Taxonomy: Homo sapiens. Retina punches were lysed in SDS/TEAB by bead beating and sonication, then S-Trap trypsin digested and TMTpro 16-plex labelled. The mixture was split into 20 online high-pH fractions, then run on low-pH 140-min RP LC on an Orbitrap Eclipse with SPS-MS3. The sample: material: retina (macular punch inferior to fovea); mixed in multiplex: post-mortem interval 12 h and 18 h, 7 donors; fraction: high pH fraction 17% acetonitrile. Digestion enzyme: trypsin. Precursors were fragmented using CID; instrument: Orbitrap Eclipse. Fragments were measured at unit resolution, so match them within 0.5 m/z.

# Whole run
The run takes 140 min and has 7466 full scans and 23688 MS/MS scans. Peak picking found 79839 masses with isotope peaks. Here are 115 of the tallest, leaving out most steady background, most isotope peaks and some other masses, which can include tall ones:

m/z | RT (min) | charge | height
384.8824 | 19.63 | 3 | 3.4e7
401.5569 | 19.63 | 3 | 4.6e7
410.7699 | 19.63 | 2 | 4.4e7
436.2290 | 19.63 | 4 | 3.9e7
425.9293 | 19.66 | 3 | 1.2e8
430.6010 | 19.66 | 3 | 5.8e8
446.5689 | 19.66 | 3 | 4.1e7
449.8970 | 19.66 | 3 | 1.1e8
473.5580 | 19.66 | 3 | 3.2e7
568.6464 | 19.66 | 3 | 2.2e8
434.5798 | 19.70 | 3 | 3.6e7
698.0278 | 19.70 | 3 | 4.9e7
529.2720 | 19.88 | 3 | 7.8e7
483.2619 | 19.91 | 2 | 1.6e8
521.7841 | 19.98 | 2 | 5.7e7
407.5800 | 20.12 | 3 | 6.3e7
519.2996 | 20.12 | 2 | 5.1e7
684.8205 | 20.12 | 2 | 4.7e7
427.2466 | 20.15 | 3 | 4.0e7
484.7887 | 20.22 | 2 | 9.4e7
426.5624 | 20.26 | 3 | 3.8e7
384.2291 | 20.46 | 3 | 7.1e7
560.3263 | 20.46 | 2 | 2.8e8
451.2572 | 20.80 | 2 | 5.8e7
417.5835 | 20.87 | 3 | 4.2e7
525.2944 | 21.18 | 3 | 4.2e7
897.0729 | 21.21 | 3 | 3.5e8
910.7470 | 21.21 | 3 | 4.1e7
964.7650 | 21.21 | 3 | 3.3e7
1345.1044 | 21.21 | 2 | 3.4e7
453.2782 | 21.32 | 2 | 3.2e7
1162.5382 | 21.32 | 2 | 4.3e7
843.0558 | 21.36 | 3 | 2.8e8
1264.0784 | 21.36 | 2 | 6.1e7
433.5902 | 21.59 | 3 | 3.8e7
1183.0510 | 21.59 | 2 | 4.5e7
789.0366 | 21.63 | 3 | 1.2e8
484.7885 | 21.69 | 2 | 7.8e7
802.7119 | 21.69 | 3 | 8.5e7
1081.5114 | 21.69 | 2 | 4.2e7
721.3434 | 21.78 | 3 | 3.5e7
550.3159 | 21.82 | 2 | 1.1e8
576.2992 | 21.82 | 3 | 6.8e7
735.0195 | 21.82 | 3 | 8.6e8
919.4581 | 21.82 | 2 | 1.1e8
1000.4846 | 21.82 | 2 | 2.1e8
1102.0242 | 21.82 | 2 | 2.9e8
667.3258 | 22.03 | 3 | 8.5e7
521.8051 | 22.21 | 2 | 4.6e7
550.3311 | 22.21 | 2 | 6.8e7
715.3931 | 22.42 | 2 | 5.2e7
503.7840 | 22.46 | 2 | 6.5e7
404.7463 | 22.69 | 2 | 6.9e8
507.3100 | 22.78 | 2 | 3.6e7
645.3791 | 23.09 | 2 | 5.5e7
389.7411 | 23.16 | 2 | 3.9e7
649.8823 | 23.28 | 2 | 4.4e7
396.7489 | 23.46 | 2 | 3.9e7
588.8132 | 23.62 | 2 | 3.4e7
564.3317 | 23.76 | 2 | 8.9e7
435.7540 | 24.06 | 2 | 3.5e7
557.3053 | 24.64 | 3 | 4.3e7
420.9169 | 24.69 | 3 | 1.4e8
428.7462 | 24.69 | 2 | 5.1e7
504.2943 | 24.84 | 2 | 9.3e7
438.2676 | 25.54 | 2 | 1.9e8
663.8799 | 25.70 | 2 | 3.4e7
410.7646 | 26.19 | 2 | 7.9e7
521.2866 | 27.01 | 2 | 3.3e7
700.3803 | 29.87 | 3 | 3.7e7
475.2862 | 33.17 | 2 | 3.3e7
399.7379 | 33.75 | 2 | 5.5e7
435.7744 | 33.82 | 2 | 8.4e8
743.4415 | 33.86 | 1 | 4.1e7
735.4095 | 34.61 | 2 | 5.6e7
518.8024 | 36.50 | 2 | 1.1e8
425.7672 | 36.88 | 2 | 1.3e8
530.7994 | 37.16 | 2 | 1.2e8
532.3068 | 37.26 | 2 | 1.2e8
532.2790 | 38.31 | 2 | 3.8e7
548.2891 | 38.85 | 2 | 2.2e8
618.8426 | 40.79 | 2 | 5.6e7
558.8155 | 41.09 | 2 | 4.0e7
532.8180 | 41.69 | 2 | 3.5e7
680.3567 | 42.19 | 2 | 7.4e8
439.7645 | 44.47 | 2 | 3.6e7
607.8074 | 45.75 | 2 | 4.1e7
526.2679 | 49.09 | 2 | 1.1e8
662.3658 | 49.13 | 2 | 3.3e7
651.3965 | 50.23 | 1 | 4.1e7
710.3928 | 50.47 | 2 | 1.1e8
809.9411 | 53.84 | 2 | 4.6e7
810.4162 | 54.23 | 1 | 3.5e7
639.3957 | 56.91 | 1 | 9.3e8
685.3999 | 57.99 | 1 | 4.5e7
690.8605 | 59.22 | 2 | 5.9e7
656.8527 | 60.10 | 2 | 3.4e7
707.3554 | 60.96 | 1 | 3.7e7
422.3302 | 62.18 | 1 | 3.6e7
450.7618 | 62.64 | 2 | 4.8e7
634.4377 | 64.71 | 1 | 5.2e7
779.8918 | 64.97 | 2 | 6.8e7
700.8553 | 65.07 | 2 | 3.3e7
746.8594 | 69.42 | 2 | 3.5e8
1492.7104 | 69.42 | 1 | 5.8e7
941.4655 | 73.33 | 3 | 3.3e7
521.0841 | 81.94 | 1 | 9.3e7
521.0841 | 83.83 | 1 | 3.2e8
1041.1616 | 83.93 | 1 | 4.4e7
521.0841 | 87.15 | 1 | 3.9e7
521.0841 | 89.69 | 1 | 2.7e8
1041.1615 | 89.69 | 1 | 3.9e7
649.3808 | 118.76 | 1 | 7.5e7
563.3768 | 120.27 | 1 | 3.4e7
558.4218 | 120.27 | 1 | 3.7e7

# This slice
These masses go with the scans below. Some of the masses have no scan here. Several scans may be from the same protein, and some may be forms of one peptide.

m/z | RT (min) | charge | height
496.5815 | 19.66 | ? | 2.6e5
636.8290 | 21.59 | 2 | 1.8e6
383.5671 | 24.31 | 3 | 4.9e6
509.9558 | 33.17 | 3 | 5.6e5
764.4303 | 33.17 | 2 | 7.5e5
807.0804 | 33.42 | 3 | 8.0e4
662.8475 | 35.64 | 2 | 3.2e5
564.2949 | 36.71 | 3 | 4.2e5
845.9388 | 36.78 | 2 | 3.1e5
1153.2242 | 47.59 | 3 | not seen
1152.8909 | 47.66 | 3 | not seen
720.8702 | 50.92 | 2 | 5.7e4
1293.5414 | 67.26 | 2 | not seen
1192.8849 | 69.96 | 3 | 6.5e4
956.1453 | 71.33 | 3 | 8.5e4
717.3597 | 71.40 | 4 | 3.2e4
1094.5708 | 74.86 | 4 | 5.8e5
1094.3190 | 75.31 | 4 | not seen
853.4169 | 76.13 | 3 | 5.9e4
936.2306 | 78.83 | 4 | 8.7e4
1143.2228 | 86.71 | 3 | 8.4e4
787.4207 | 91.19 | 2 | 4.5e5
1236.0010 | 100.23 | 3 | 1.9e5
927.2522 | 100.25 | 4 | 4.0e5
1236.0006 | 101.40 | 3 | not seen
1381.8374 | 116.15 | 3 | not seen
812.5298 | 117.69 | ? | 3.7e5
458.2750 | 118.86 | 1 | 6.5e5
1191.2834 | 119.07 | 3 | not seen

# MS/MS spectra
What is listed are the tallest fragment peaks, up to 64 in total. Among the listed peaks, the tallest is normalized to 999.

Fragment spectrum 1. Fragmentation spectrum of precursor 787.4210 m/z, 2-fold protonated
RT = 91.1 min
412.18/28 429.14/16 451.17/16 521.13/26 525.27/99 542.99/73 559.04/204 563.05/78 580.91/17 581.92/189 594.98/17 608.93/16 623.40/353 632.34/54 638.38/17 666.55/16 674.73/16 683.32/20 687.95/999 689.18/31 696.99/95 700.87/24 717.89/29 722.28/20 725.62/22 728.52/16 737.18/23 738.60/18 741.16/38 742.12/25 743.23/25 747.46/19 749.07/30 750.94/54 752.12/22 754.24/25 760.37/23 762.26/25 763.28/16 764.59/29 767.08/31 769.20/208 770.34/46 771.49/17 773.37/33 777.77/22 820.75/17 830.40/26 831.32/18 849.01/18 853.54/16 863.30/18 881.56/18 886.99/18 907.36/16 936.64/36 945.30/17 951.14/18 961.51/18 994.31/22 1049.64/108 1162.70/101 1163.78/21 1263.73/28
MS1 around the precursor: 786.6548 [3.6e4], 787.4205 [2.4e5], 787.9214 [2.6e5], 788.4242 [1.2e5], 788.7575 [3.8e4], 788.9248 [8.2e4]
Best match: [+304.2071]-EEPIYIITEY, 90%
Assignments: [(412.18, "y3"), (525.27, "y4"), (773.37, "b4"), (936.64, "b5"), (1049.64, "b6"), (1162.70, "b7"), (1263.73, "b8"), (632.34, "a3"), (1163.78, "b7 isotope")]

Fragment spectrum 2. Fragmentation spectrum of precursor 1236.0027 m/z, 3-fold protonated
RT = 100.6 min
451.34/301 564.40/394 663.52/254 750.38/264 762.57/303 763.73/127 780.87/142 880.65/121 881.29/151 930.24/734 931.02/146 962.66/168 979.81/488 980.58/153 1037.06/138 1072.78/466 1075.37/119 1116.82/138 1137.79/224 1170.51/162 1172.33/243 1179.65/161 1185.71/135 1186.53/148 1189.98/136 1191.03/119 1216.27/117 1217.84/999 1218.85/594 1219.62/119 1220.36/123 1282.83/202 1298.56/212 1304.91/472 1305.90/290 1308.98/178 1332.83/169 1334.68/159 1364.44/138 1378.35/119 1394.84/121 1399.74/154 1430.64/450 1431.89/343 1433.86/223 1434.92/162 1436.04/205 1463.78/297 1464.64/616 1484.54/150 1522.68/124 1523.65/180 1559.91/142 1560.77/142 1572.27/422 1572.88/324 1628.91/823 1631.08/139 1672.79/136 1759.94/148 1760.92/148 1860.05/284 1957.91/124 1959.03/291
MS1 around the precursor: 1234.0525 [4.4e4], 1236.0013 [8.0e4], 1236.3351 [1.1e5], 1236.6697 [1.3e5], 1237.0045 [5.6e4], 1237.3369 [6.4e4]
Best match: [+304.2071]-ASSEAPEELIVEAEVVDAEESPSATVVVIK[+304.2071], 99%
Assignments: [(451.34, "y1"), (564.40, "y2"), (663.52, "y3"), (762.57, "y4"), (962.66, "y6"), (1217.84, "y9"), (1304.91, "y10"), (1433.86, "y11"), (1430.64, "y24^2+"), (750.38, "b5"), (1559.91, "b12"), (1759.94, "b14"), (880.65, "b14^2+"), (930.24, "b15^2+"), (1957.91, "b16"), (979.81, "b16^2+"), (1037.06, "b17^2+"), (1072.78, "b18^2+"), (1522.68, "b27^2+"), (1572.27, "b28^2+"), (1463.78, "b26-H2O^2+"), (763.73, "y4 isotope"), (1218.85, "y9 isotope"), (1305.90, "y10 isotope"), (1434.92, "y11 isotope"), (1560.77, "b12 isotope"), (1760.92, "b14 isotope")]

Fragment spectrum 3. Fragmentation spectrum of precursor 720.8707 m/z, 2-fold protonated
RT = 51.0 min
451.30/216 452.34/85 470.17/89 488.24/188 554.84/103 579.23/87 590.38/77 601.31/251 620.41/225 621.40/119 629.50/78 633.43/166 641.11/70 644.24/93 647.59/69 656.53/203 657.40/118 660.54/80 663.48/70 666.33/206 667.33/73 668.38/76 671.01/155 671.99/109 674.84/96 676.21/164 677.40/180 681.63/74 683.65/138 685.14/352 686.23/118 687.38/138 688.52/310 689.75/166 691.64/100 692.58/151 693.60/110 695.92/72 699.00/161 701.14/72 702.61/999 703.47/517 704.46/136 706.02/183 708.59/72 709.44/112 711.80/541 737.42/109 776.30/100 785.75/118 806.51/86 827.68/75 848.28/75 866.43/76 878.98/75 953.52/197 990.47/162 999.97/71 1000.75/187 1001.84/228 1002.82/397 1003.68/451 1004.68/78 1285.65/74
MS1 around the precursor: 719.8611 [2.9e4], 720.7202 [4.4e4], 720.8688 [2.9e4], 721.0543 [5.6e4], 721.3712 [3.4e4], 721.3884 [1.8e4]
Best match: [+42.0106]-MNSLSEANTK[+304.2071], 99%
Assignments: [(451.30, "y1"), (666.33, "y3"), (737.42, "y4"), (866.43, "y5"), (953.52, "y6"), (488.24, "b4"), (990.47, "b9"), (470.17, "b4-H2O"), (711.80, "p-H2O^2+"), (452.34, "y1 isotope"), (667.33, "y3 isotope")]

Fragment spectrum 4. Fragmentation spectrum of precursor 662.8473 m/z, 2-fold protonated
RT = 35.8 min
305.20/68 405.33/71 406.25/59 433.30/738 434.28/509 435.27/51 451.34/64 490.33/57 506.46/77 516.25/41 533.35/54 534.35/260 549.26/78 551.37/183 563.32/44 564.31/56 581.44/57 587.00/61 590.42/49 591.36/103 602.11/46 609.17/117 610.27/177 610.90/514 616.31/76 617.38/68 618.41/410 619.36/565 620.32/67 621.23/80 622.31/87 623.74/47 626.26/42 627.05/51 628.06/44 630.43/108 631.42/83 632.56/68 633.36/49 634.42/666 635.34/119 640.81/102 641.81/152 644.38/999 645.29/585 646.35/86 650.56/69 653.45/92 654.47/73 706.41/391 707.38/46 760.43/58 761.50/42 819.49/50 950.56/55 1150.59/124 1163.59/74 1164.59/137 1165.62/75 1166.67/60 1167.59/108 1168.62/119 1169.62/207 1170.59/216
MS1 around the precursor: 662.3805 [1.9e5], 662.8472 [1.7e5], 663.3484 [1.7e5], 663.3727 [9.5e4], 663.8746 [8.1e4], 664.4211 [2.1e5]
Best match: [+304.2071]-GQTDLMAER, 90%
Assignments: [(506.46, "y4"), (619.36, "y5"), (490.33, "b2"), (591.36, "b3"), (706.41, "b4"), (819.49, "b5"), (950.56, "b6"), (1150.59, "b8"), (563.32, "a3"), (620.32, "y5 isotope"), (707.38, "b4 isotope")]

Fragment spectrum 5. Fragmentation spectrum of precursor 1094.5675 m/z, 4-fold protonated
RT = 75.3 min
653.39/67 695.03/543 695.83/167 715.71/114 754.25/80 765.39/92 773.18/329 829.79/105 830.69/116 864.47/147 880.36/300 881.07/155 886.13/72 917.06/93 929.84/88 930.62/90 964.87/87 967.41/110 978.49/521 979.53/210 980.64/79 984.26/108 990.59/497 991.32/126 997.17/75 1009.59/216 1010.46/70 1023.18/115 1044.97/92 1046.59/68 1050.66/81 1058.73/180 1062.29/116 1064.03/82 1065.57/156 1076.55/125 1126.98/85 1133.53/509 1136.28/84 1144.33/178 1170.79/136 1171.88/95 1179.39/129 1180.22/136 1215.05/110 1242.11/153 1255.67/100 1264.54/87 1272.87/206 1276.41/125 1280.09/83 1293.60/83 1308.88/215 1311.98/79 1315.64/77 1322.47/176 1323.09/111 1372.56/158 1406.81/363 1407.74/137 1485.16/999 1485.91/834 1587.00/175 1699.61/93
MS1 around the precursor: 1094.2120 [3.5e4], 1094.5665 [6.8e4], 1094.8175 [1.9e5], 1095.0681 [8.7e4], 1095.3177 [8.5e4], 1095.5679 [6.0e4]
Best match: [+304.2071]-ETTEVNPETTPEVTNAALDEAVTIDN[+0.9840]DK[+304.2071]DTTK[+304.2071], 85%
Assignments: [(653.39, "y3"), (1315.64, "y6"), (880.36, "y10^2+"), (1144.33, "y15^2+"), (1323.09, "y19^2+"), (1372.56, "y20^2+"), (1485.16, "y22^2+"), (990.59, "y22^3+"), (1699.61, "y26^2+"), (1133.53, "y26^3+"), (765.39, "b4"), (864.47, "b5"), (978.49, "b6"), (1009.59, "b16^2+"), (1044.97, "b17^2+"), (1308.88, "b22^2+"), (1406.81, "b10 or b24-H2O^2+"), (979.53, "b6 isotope")]

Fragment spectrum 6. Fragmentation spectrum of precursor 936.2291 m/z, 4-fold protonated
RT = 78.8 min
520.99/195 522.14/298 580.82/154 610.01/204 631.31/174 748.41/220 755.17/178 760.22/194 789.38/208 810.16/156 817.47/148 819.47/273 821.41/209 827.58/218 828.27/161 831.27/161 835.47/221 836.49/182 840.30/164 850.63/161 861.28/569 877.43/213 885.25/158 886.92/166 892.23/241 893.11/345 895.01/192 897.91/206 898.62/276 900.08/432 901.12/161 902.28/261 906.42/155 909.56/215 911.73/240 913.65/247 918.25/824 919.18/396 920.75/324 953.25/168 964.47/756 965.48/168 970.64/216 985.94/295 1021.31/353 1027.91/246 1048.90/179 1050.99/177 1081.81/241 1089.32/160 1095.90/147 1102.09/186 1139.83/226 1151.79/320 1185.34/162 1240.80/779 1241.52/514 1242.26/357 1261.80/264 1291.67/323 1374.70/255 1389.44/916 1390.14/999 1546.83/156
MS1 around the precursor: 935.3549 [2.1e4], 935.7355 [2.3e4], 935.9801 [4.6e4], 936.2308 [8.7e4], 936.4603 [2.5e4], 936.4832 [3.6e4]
Best match: [+304.2071]-QDTVSEPVTPASLAALQSDVQPVGHDYVEEVR at M+1, 55%; else [+304.2071]-QDTVSEPVTPASLAALQ[+0.9840]SDVQPVGHDYVEEVR, 15%
The extra dalton could be deamidation or an isotope peak.
Assignments for the first candidate: [(631.31, "y5"), (909.56, "y7"), (985.94, "y17^2+"), (1021.31, "y18^2+"), (1240.80, "y23^2+"), (827.58, "y23^3+"), (861.28, "y24^3+"), (1389.44, "y26^2+"), (748.41, "b4"), (835.47, "b5"), (964.47, "b6"), (1261.80, "b9"), (1050.99, "b18^2+"), (817.47, "b5-H2O"), (1546.83, "y29^2+ or b27-H2O^2+"), (965.48, "b6 isotope")]

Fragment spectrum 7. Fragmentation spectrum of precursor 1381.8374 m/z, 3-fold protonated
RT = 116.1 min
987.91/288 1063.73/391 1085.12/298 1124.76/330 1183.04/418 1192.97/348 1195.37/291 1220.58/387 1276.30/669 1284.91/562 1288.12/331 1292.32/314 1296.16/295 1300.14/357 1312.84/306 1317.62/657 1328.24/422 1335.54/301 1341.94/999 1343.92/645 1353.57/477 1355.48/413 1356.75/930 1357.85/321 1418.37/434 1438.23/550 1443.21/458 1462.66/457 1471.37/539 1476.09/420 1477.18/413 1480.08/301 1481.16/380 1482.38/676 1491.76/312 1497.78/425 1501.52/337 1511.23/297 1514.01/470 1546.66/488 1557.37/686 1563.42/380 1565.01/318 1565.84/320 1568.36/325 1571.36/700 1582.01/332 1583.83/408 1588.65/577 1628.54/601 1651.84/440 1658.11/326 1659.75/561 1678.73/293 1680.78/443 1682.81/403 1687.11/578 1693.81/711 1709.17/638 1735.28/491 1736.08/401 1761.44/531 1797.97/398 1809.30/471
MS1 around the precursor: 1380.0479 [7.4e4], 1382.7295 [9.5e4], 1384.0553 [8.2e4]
Best match: [+304.2071]-VLEIPYK[+304.2071]GK[+304.2071]DLSMIVLLPNEIDGLQK[+304.2071] at M+1, 35%; else [+304.2071]-QLSESEYVGK[+304.2071]VSLLLFLANSK[+304.2071]IVLFK[+304.2071] at M+1, 15%
More than one peptide fits the precursor and some of the fragments.
Assignments for the first candidate: [(1220.58, "y8"), (1317.62, "y9"), (987.91, "y15^2+"), (1085.12, "b11^2+"), (1356.75, "b16^2+"), (1583.83, "b20^2+")]

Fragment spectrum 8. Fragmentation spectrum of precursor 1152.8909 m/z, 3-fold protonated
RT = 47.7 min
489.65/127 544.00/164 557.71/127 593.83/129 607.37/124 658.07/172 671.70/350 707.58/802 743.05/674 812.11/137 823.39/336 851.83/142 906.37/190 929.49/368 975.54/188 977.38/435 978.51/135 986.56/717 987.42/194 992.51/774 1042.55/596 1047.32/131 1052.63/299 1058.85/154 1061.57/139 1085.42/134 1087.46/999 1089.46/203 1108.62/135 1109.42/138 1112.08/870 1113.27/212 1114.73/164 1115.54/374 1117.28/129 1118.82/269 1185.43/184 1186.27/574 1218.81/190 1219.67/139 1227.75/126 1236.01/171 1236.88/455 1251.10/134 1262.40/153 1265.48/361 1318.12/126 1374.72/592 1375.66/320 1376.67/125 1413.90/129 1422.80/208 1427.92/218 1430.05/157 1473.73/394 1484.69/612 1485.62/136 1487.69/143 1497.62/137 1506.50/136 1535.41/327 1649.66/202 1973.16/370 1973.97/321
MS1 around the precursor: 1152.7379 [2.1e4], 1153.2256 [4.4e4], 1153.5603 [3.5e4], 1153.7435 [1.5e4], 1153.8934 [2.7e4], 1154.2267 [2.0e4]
Best match: [+304.2071]-EASAC[+57.0215]PGHVEAAPETTAVSAETGPEVTDAAAR, 90%
Assignments: [(929.49, "y9"), (986.56, "y10"), (1087.46, "y11"), (1374.72, "y14"), (1473.73, "y15"), (1973.16, "y20"), (1318.12, "y27^2+"), (977.38, "b7"), (1114.73, "b8"), (557.71, "b8^2+"), (607.37, "b9^2+"), (671.70, "b10^2+"), (1413.90, "b11"), (707.58, "b11^2+"), (1484.69, "b12"), (743.05, "b12^2+"), (906.37, "b15^2+"), (992.51, "b17^2+"), (1085.42, "b19^2+"), (1185.43, "b21^2+"), (1236.01, "b22^2+"), (1535.41, "b28^2+"), (1112.08, "b20-H2O^2+"), (823.39, "b5 or y17^2+"), (978.51, "b7 isotope"), (987.42, "y10 isotope"), (1375.66, "y14 isotope"), (1485.62, "b12 isotope"), (1973.97, "y20 isotope")]

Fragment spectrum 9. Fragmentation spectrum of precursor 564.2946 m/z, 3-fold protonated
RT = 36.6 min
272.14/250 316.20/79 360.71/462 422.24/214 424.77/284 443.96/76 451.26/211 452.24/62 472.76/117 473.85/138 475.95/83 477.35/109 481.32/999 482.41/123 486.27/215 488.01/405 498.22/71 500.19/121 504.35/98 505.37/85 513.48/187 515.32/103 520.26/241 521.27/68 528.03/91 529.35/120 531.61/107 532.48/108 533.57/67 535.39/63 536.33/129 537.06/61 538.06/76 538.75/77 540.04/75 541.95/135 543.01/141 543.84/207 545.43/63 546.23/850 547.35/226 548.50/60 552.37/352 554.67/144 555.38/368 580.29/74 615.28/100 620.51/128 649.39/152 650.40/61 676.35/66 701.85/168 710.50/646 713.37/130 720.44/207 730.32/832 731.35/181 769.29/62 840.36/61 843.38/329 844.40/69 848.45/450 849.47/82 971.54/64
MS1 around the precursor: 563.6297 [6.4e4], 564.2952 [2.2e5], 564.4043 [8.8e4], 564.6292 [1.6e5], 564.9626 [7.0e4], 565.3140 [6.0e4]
Best match: [+304.2071]-SLSGAQIDDNNPR, 99%
Assignments: [(272.14, "y2"), (500.19, "y4"), (615.28, "y5"), (730.32, "y6"), (843.38, "y7"), (422.24, "y7^2+"), (971.54, "y8"), (486.27, "y8^2+"), (649.39, "b4"), (720.44, "b5"), (360.71, "b5^2+"), (848.45, "b6"), (424.77, "b6^2+"), (481.32, "b7^2+"), (538.75, "b8^2+"), (710.50, "b11^2+"), (477.35, "a2 or y8-H2O^2+"), (731.35, "y6 isotope"), (844.40, "y7 isotope"), (849.47, "b6 isotope")]

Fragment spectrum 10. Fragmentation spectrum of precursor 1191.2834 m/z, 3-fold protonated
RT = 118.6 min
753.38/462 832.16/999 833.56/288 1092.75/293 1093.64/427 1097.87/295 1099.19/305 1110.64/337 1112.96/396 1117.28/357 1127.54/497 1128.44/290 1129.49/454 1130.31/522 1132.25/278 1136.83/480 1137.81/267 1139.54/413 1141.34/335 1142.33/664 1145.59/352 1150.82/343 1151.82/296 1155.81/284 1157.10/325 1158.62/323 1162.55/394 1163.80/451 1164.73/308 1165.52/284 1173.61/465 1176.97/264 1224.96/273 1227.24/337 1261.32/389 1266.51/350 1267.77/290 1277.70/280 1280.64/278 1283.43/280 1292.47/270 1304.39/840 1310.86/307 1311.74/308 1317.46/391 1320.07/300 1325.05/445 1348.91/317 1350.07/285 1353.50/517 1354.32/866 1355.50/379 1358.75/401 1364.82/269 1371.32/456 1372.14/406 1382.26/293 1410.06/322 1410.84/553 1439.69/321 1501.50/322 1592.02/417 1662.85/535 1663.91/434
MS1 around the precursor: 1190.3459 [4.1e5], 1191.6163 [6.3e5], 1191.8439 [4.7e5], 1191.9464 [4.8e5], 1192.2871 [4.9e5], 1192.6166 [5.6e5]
Best match: [+304.2071]-M[+15.9949]TQIMFETFNVPAMYVAIQAVLSLYASGR, 30%; else [+304.2071]-MTQIM[+15.9949]FETFNVPAMYVAIQAVLSLYASGR, 25%
These differ only in where the modification sits.
Assignments for the first candidate: [(753.38, "y7"), (1277.70, "y12"), (1348.91, "y13"), (1662.85, "b11"), (1112.96, "b16^2+"), (1304.39, "b20^2+"), (1592.02, "b25^2+"), (1350.07, "y13 isotope"), (1663.91, "b11 isotope")]

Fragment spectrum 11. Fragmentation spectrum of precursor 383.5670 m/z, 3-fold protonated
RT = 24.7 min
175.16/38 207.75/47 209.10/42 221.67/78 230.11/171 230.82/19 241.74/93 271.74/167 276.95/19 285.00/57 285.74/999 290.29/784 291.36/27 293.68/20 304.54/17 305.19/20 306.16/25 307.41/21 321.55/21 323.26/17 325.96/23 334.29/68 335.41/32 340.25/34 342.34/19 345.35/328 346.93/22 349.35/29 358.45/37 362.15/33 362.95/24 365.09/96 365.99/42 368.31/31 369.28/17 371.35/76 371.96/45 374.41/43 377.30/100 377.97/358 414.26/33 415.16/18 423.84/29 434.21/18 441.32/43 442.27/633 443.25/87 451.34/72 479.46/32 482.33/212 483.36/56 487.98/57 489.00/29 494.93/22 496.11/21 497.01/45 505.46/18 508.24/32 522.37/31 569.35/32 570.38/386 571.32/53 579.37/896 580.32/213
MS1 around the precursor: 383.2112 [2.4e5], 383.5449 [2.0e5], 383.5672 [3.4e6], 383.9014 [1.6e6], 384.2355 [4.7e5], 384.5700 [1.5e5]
Best match: [+304.2071]-HQPPPIR, 70%
Assignments: [(175.16, "y1"), (482.33, "y4"), (241.74, "y4^2+"), (579.37, "y5"), (290.29, "y5^2+"), (442.27, "b1"), (570.38, "b2"), (285.74, "b2^2+"), (377.97, "p-H2O^3+"), (443.25, "b1 isotope"), (483.36, "y4 isotope"), (571.32, "b2 isotope"), (580.32, "y5 isotope")]

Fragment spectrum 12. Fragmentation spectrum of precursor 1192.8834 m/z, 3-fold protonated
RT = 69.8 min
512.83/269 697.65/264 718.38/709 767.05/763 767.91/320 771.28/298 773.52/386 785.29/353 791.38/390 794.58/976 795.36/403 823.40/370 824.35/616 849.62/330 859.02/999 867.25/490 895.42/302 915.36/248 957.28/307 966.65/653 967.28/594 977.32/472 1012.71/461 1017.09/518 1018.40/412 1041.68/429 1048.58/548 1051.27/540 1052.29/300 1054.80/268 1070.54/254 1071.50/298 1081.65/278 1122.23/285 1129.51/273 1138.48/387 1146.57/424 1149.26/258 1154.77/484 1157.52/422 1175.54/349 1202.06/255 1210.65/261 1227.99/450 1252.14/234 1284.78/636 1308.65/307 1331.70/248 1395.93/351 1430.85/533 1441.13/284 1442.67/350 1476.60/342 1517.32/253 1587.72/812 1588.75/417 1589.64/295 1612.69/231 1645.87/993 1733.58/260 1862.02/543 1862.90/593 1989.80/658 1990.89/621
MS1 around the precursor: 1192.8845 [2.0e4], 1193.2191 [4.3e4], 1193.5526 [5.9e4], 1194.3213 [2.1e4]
Best match: [+304.2071]-EEVEPEEAEEGISEQPC[+57.0215]PADTEVVEDSLR, 90%
Assignments: [(718.38, "y6"), (1587.72, "y14"), (794.58, "y14^2+"), (966.65, "y17^2+"), (1051.27, "y19^2+"), (791.38, "b4"), (1146.57, "b7"), (1645.87, "b12"), (1862.02, "b14"), (1989.80, "b15"), (1588.75, "y14 isotope"), (1862.90, "b14 isotope"), (1990.89, "b15 isotope")]

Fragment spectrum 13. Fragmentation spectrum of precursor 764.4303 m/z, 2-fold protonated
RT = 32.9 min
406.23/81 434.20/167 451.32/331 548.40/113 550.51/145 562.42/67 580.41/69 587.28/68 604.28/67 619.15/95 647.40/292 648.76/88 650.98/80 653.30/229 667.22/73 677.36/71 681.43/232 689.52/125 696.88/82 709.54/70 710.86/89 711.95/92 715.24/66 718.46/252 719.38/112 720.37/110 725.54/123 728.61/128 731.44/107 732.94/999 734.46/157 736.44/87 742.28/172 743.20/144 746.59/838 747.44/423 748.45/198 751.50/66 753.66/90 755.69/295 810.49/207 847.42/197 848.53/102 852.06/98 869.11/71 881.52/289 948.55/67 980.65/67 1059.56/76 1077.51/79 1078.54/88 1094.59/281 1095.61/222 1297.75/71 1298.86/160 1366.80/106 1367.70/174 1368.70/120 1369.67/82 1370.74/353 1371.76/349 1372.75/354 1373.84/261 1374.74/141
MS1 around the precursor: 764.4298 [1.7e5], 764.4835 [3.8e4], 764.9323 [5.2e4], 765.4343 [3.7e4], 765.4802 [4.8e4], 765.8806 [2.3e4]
Best match: [+304.2071]-ENVAETEK[+304.2071], 99%
Assignments: [(451.32, "y1"), (580.41, "y2"), (681.43, "y3"), (810.49, "y4"), (881.52, "y5"), (980.65, "y6"), (1094.59, "y7"), (434.20, "b1"), (548.40, "b2"), (647.40, "b3"), (718.46, "b4"), (847.42, "b5"), (948.55, "b6"), (562.42, "y2-H2O"), (1059.56, "b7-H2O"), (406.23, "a1 or y4^2+"), (755.69, "p-H2O^2+"), (719.38, "b4 isotope"), (848.53, "b5 isotope"), (1095.61, "y7 isotope")]

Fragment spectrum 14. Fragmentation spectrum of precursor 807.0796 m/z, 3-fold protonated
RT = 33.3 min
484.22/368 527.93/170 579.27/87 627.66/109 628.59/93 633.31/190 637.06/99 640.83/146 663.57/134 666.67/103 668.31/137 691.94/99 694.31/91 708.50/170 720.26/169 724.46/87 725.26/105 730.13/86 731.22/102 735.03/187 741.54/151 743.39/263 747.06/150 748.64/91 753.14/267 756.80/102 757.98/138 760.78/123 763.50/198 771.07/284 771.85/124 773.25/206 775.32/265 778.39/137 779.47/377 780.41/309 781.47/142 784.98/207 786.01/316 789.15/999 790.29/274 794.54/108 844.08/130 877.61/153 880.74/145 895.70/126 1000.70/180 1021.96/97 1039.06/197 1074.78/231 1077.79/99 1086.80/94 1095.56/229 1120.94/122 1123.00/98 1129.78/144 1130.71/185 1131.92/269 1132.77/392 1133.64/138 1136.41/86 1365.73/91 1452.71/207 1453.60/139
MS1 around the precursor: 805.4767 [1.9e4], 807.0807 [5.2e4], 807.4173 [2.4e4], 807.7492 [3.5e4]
Best match: [+304.2071]-DK[+304.2071]DSPETEENPAPEPR, 98%
Assignments: [(1365.73, "y12"), (1452.71, "y13"), (1000.70, "y15^2+"), (484.22, "b3^2+"), (527.93, "b4^2+"), (640.83, "b6^2+"), (877.61, "b10^2+"), (1074.78, "b14^2+"), (1123.00, "b15^2+"), (747.06, "b8-H2O^2+"), (1453.60, "y13 isotope")]

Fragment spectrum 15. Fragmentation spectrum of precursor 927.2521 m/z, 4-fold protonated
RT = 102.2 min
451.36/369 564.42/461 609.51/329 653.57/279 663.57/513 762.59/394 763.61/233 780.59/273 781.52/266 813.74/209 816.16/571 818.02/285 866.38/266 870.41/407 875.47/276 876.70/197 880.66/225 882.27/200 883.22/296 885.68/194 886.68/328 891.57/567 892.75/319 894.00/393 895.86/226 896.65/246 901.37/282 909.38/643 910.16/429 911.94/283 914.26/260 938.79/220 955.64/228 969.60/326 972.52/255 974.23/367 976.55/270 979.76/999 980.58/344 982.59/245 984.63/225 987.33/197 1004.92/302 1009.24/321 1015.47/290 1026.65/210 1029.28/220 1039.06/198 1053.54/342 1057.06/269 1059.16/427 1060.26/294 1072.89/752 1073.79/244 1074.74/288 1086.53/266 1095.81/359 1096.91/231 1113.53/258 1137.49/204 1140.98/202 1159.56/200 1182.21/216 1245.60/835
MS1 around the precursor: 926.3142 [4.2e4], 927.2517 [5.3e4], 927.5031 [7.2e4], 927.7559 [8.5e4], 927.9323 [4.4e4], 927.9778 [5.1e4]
Same neutral mass as scan 2, at another charge, but 2 min later. The peaks in common include scan 2's b16^2+, b18^2+, y1, y2, y3 and y4.
Best match: [+304.2071]-ASSEAPEELIVEAEVVDAEESPSATVVVIK[+304.2071], 90%
Assignments: [(451.36, "y1"), (564.42, "y2"), (663.57, "y3"), (762.59, "y4"), (974.23, "y16^2+"), (1039.06, "y17^2+"), (976.55, "b7"), (979.76, "b16^2+"), (1072.89, "b18^2+"), (1137.49, "b19^2+"), (1245.60, "b21^2+"), (763.61, "y4 isotope")]

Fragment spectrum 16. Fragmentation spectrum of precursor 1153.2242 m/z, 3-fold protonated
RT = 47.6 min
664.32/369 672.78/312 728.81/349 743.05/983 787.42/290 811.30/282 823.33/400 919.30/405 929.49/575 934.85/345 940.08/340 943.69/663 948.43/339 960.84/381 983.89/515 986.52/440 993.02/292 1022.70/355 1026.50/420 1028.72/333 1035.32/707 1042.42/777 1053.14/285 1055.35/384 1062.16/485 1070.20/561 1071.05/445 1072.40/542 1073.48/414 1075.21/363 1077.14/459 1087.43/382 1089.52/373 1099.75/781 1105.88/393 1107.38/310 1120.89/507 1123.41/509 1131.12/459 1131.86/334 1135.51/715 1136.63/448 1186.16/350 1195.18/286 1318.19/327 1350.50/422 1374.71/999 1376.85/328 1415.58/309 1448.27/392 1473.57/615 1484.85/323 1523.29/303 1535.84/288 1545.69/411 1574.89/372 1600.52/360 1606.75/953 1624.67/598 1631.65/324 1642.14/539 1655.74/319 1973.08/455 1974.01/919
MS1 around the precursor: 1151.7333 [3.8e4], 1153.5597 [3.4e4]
Best match: [+304.2071]-EASAC[+57.0215]PGHVEAAPETTAVSAETGPEVTDAAAR at M+1, 90%
Assignments: [(929.49, "y9"), (986.52, "y10"), (1087.43, "y11"), (1374.71, "y14"), (1973.08, "y20"), (1022.70, "y21^2+"), (1484.85, "b12"), (743.05, "b12^2+"), (1042.42, "b18^2+"), (1606.75, "b30^2+"), (1642.14, "b31^2+"), (823.33, "b5 or y17^2+")]

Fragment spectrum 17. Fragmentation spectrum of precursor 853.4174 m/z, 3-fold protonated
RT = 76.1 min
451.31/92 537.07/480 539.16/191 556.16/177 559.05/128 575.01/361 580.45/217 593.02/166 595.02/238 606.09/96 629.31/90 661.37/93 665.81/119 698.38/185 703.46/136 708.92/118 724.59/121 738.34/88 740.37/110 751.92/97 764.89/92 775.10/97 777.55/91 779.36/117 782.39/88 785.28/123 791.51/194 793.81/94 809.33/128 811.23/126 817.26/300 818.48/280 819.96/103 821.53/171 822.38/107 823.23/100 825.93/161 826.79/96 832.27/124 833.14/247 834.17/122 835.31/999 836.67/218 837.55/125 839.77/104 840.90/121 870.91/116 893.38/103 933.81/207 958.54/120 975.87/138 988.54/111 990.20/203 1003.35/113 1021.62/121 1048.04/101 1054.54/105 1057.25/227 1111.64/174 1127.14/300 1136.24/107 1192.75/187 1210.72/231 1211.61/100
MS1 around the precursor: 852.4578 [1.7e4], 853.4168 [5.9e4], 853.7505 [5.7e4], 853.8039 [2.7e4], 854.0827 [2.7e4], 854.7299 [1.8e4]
Best match: [+304.2071]-AYTDDLGAVGGAC[+57.0215]LEDEASALR, 60%
Assignments: [(724.59, "y14^2+"), (1111.64, "b8"), (1210.72, "b9"), (698.38, "b12^2+"), (835.31, "b14^2+"), (1021.62, "b17^2+"), (1057.25, "b18^2+"), (1136.24, "b20^2+"), (1127.14, "b20-H2O^2+"), (1192.75, "b21^2+ or b9-H2O"), (1211.61, "b9 isotope")]

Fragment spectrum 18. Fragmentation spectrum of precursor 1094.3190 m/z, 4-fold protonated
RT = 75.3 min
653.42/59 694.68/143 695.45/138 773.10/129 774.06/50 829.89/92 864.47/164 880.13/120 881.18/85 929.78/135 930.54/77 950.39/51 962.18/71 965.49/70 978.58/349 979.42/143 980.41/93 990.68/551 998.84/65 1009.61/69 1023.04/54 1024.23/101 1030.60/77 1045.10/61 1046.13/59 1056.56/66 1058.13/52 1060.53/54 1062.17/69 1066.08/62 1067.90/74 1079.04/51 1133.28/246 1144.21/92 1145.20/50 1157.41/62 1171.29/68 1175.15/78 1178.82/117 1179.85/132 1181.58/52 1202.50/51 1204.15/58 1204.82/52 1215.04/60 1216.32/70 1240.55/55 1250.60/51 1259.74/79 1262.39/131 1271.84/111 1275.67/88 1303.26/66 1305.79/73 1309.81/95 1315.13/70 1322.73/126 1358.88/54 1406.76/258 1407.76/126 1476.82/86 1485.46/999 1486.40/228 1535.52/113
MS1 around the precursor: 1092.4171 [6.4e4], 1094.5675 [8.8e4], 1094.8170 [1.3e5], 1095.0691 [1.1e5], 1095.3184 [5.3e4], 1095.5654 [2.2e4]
Against scan 5, the neutral mass is about 0.99 Da lighter. Shared peaks include that scan's b5, b6, b16^2+, b17^2+, y3, y10^2+, y22^3+ and y26^3+.
Best match: [+304.2071]-ETTEVNPETTPEVTNAALDEAVTIDNDK[+304.2071]DTTK[+304.2071], 90%
Assignments: [(653.42, "y3"), (773.10, "y8^2+"), (880.13, "y10^2+"), (929.78, "y11^2+"), (1271.84, "y18^2+"), (990.68, "y22^3+"), (1535.52, "y23^2+"), (1024.23, "y23^3+"), (1133.28, "y26^3+"), (864.47, "b5"), (978.58, "b6"), (1204.82, "b8"), (1305.79, "b9"), (1406.76, "b10"), (1009.61, "b16^2+"), (1045.10, "b17^2+"), (979.42, "b6 isotope"), (1407.76, "b10 isotope")]

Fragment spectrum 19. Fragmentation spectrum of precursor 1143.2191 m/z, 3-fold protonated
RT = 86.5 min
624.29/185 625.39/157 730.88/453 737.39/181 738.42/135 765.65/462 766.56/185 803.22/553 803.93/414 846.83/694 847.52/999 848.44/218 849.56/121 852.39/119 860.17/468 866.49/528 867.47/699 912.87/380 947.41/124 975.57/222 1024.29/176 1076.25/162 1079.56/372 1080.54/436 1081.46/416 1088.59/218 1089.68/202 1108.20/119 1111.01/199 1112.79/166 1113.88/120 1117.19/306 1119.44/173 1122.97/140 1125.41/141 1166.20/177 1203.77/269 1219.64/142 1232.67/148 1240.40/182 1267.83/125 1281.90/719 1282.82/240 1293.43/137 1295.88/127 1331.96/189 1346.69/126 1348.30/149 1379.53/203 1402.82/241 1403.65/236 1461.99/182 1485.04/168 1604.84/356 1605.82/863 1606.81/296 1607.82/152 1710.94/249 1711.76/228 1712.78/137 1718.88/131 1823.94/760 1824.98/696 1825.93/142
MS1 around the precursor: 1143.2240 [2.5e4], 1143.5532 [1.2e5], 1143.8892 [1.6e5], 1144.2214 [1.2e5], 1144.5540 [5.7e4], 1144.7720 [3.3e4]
Best match: [+304.2071]-NDVDVQIDQESYLPEDIAGGVEIYNGDR, 90%
Assignments: [(624.29, "y5"), (737.39, "y6"), (866.49, "y7"), (1079.56, "y10"), (1604.84, "y15"), (803.22, "y15^2+"), (847.52, "b5"), (975.57, "b6"), (1088.59, "b7"), (1710.94, "b12"), (1823.94, "b13"), (1281.90, "b21^2+"), (1402.82, "b23^2+"), (1166.20, "b18-H2O^2+"), (1203.77, "b8 or b19^2+"), (1711.76, "b12 isotope"), (1824.98, "b13 isotope")]

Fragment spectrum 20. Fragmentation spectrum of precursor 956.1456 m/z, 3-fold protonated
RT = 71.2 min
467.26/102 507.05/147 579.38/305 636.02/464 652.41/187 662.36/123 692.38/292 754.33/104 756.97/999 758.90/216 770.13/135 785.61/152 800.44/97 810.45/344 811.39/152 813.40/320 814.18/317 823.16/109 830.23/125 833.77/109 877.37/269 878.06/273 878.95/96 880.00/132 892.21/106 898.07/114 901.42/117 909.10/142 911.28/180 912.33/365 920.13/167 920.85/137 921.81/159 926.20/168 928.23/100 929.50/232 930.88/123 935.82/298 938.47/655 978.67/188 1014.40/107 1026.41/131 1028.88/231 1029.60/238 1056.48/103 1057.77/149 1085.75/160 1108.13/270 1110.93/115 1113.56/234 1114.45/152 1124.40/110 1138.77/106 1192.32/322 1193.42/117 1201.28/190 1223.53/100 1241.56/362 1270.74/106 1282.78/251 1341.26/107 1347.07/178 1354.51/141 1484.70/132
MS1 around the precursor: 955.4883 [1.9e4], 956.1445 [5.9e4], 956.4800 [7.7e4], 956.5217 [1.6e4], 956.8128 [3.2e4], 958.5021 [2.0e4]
Best match: [+304.2071]-TIHQEDELIEIQSDTGTWYQR, 99%
Assignments: [(652.41, "y4"), (810.45, "y6"), (1026.41, "y8"), (1113.56, "y9"), (1241.56, "y10"), (920.13, "y15^2+"), (579.38, "b7^2+"), (1270.74, "b8"), (636.02, "b8^2+"), (692.38, "b9^2+"), (756.97, "b10^2+"), (813.40, "b11^2+"), (978.67, "b14^2+"), (1057.77, "b16^2+"), (1108.13, "b17^2+"), (1201.28, "b18^2+"), (1282.78, "b19^2+"), (912.33, "b13-H2O^2+"), (1192.32, "b18-H2O^2+"), (811.39, "y6 isotope"), (1114.45, "y9 isotope")]

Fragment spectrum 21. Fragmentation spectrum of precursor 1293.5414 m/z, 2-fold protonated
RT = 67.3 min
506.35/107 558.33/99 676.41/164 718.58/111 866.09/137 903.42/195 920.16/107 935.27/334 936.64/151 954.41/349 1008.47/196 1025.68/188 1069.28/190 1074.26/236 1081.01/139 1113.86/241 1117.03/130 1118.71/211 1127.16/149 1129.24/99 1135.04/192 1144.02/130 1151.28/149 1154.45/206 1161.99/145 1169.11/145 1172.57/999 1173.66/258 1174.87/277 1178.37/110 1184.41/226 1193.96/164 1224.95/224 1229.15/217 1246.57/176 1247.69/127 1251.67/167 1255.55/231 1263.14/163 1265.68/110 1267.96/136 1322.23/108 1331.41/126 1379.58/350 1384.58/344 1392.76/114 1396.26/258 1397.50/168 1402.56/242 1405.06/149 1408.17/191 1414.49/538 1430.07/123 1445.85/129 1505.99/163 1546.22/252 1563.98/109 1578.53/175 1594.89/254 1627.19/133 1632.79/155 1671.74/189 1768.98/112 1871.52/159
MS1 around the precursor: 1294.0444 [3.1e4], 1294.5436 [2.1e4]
Best match: [+304.2071]-FEEEDDDDDFPAPSDGYYR, 90%
Assignments: [(558.33, "y4"), (1172.57, "y10"), (1402.56, "y12"), (954.41, "b5"), (1069.28, "b6"), (1184.41, "b7"), (1414.49, "b9"), (1154.45, "y10-H2O"), (1384.58, "y12-H2O"), (1173.66, "y10 isotope")]

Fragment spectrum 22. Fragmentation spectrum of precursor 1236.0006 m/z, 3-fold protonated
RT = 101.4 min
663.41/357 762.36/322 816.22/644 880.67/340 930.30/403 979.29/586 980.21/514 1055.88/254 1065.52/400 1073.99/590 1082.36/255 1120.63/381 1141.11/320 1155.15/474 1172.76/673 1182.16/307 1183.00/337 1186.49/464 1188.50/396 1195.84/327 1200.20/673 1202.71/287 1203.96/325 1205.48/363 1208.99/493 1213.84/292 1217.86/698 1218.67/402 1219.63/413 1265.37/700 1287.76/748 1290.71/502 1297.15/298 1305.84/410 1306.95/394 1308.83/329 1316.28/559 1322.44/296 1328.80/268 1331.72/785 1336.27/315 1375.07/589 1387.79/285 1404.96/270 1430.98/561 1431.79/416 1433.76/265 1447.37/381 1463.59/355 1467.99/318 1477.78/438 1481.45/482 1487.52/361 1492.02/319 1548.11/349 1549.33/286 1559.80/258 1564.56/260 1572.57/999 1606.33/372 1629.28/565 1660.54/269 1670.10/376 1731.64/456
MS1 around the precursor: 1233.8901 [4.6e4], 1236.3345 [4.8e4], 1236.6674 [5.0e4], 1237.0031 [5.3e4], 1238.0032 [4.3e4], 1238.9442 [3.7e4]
The same precursor as scan 2. Shared peaks include that scan's b12, b15^2+, y3, y4, y9 and y11.
Best match: [+304.2071]-ASSEAPEELIVEAEVVDAEESPSATVVVIK[+304.2071], 90%
Assignments: [(663.41, "y3"), (762.36, "y4"), (1120.63, "y8"), (1217.86, "y9"), (1433.76, "y11"), (1073.99, "y18^2+"), (1188.50, "y20^2+"), (1331.72, "b10"), (1559.80, "b12"), (930.30, "b15^2+")]

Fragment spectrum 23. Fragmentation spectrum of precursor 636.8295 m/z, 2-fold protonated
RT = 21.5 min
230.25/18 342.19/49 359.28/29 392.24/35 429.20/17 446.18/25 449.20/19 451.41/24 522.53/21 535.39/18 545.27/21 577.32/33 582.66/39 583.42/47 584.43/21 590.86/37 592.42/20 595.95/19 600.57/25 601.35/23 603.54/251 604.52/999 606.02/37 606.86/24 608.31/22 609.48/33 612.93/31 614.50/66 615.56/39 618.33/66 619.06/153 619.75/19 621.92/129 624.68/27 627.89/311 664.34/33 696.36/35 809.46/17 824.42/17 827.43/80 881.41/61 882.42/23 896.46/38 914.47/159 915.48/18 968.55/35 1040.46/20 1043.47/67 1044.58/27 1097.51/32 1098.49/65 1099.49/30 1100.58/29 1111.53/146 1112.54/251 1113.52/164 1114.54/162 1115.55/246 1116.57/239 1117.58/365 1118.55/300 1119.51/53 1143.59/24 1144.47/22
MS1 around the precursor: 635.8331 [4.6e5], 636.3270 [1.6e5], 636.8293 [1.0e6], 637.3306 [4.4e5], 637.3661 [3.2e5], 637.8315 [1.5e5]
Best match: [+304.2071]-SGQSYSPSR, 99%
Assignments: [(359.28, "y3"), (446.18, "y4"), (609.48, "y5"), (696.36, "y6"), (881.41, "y8"), (392.24, "b1"), (577.32, "b3"), (664.34, "b4"), (827.43, "b5"), (914.47, "b6"), (1098.49, "b8"), (342.19, "y3-NH3"), (809.46, "b5-H2O"), (896.46, "b6-H2O"), (627.89, "p-H2O^2+"), (882.42, "y8 isotope"), (915.48, "b6 isotope"), (1099.49, "b8 isotope")]

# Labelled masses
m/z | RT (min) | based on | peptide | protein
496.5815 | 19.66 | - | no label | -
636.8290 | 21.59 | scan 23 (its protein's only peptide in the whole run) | [+304.2071]-SGQSYSPSR | WRNIP1 (rests on one peptide)
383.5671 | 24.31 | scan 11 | [+304.2071]-HQPPPIR (uncertain) | CRMP1, if the peptide is right
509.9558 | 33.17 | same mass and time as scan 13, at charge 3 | [+304.2071]-ENVAETEK[+304.2071] | MGARP
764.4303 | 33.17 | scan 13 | [+304.2071]-ENVAETEK[+304.2071] | MGARP
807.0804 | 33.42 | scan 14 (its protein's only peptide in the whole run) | [+304.2071]-DK[+304.2071]DSPETEENPAPEPR | HEPACAM (rests on one peptide)
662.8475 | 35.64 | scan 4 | [+304.2071]-GQTDLMAER | SV2B
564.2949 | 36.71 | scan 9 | [+304.2071]-SLSGAQIDDNNPR | CRMP1
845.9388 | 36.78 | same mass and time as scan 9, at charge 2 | [+304.2071]-SLSGAQIDDNNPR | CRMP1
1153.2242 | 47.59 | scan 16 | [+304.2071]-EASAC[+57.0215]PGHVEAAPETTAVSAETGPEVTDAAAR at M+1 | MGARP
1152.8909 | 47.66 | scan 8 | [+304.2071]-EASAC[+57.0215]PGHVEAAPETTAVSAETGPEVTDAAAR | MGARP
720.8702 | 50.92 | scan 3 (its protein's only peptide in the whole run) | [+42.0106]-MNSLSEANTK[+304.2071] | SERPINB3 (or a close relative) (rests on one peptide)
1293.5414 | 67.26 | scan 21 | [+304.2071]-FEEEDDDDDFPAPSDGYYR | SV2A
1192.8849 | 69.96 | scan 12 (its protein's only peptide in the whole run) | [+304.2071]-EEVEPEEAEEGISEQPC[+57.0215]PADTEVVEDSLR | TMX4 (rests on one peptide)
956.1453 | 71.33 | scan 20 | [+304.2071]-TIHQEDELIEIQSDTGTWYQR | SV2A
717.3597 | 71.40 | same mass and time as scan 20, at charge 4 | [+304.2071]-TIHQEDELIEIQSDTGTWYQR | SV2A
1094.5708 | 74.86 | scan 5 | [+304.2071]-ETTEVNPETTPEVTNAALDEAVTIDN[+0.9840]DK[+304.2071]DTTK[+304.2071] | MGARP
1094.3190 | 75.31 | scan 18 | [+304.2071]-ETTEVNPETTPEVTNAALDEAVTIDNDK[+304.2071]DTTK[+304.2071] | MGARP
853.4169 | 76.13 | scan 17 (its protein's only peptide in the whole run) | [+304.2071]-AYTDDLGAVGGAC[+57.0215]LEDEASALR (uncertain) | WIPI2, if the peptide is right (rests on one peptide)
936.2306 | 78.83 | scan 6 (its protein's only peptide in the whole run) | [+304.2071]-QDTVSEPVTPASLAALQSDVQPVGHDYVEEVR at M+1 (uncertain) | ZFR, if the peptide is right (rests on one peptide)
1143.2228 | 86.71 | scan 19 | [+304.2071]-NDVDVQIDQESYLPEDIAGGVEIYNGDR | ATP6V1E1
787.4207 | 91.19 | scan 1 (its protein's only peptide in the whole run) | [+304.2071]-EEPIYIITEY | LYN (rests on one peptide)
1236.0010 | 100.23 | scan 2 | [+304.2071]-ASSEAPEELIVEAEVVDAEESPSATVVVIK[+304.2071] | MGARP
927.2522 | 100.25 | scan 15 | [+304.2071]-ASSEAPEELIVEAEVVDAEESPSATVVVIK[+304.2071] | MGARP
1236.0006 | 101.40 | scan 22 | [+304.2071]-ASSEAPEELIVEAEVVDAEESPSATVVVIK[+304.2071] | MGARP
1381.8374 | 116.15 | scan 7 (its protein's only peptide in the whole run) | [+304.2071]-VLEIPYK[+304.2071]GK[+304.2071]DLSMIVLLPNEIDGLQK[+304.2071] at M+1 (only a guess) | SERPINB3 (or a close relative), if the peptide is right (rests on one peptide)
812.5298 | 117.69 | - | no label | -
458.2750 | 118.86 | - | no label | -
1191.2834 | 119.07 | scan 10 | [+304.2071]-M[+15.9949]TQIMFETFNVPAMYVAIQAVLSLYASGR (only a guess) | ACTA2 (or a close relative), if the peptide is right

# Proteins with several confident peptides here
- Scans 2, 5, 8, 13, 15, 16, 18 and 22: 4 peptides of Protein MGARP (MGARP, Q8TDB4). These scans cover residues 97-198 of its 240 residues.
- Scans 20 and 21: 2 peptides of Synaptic vesicle glycoprotein 2A (SV2A, Q7L0J3). These scans cover residues 49-67 and 399-419 of its 742 residues.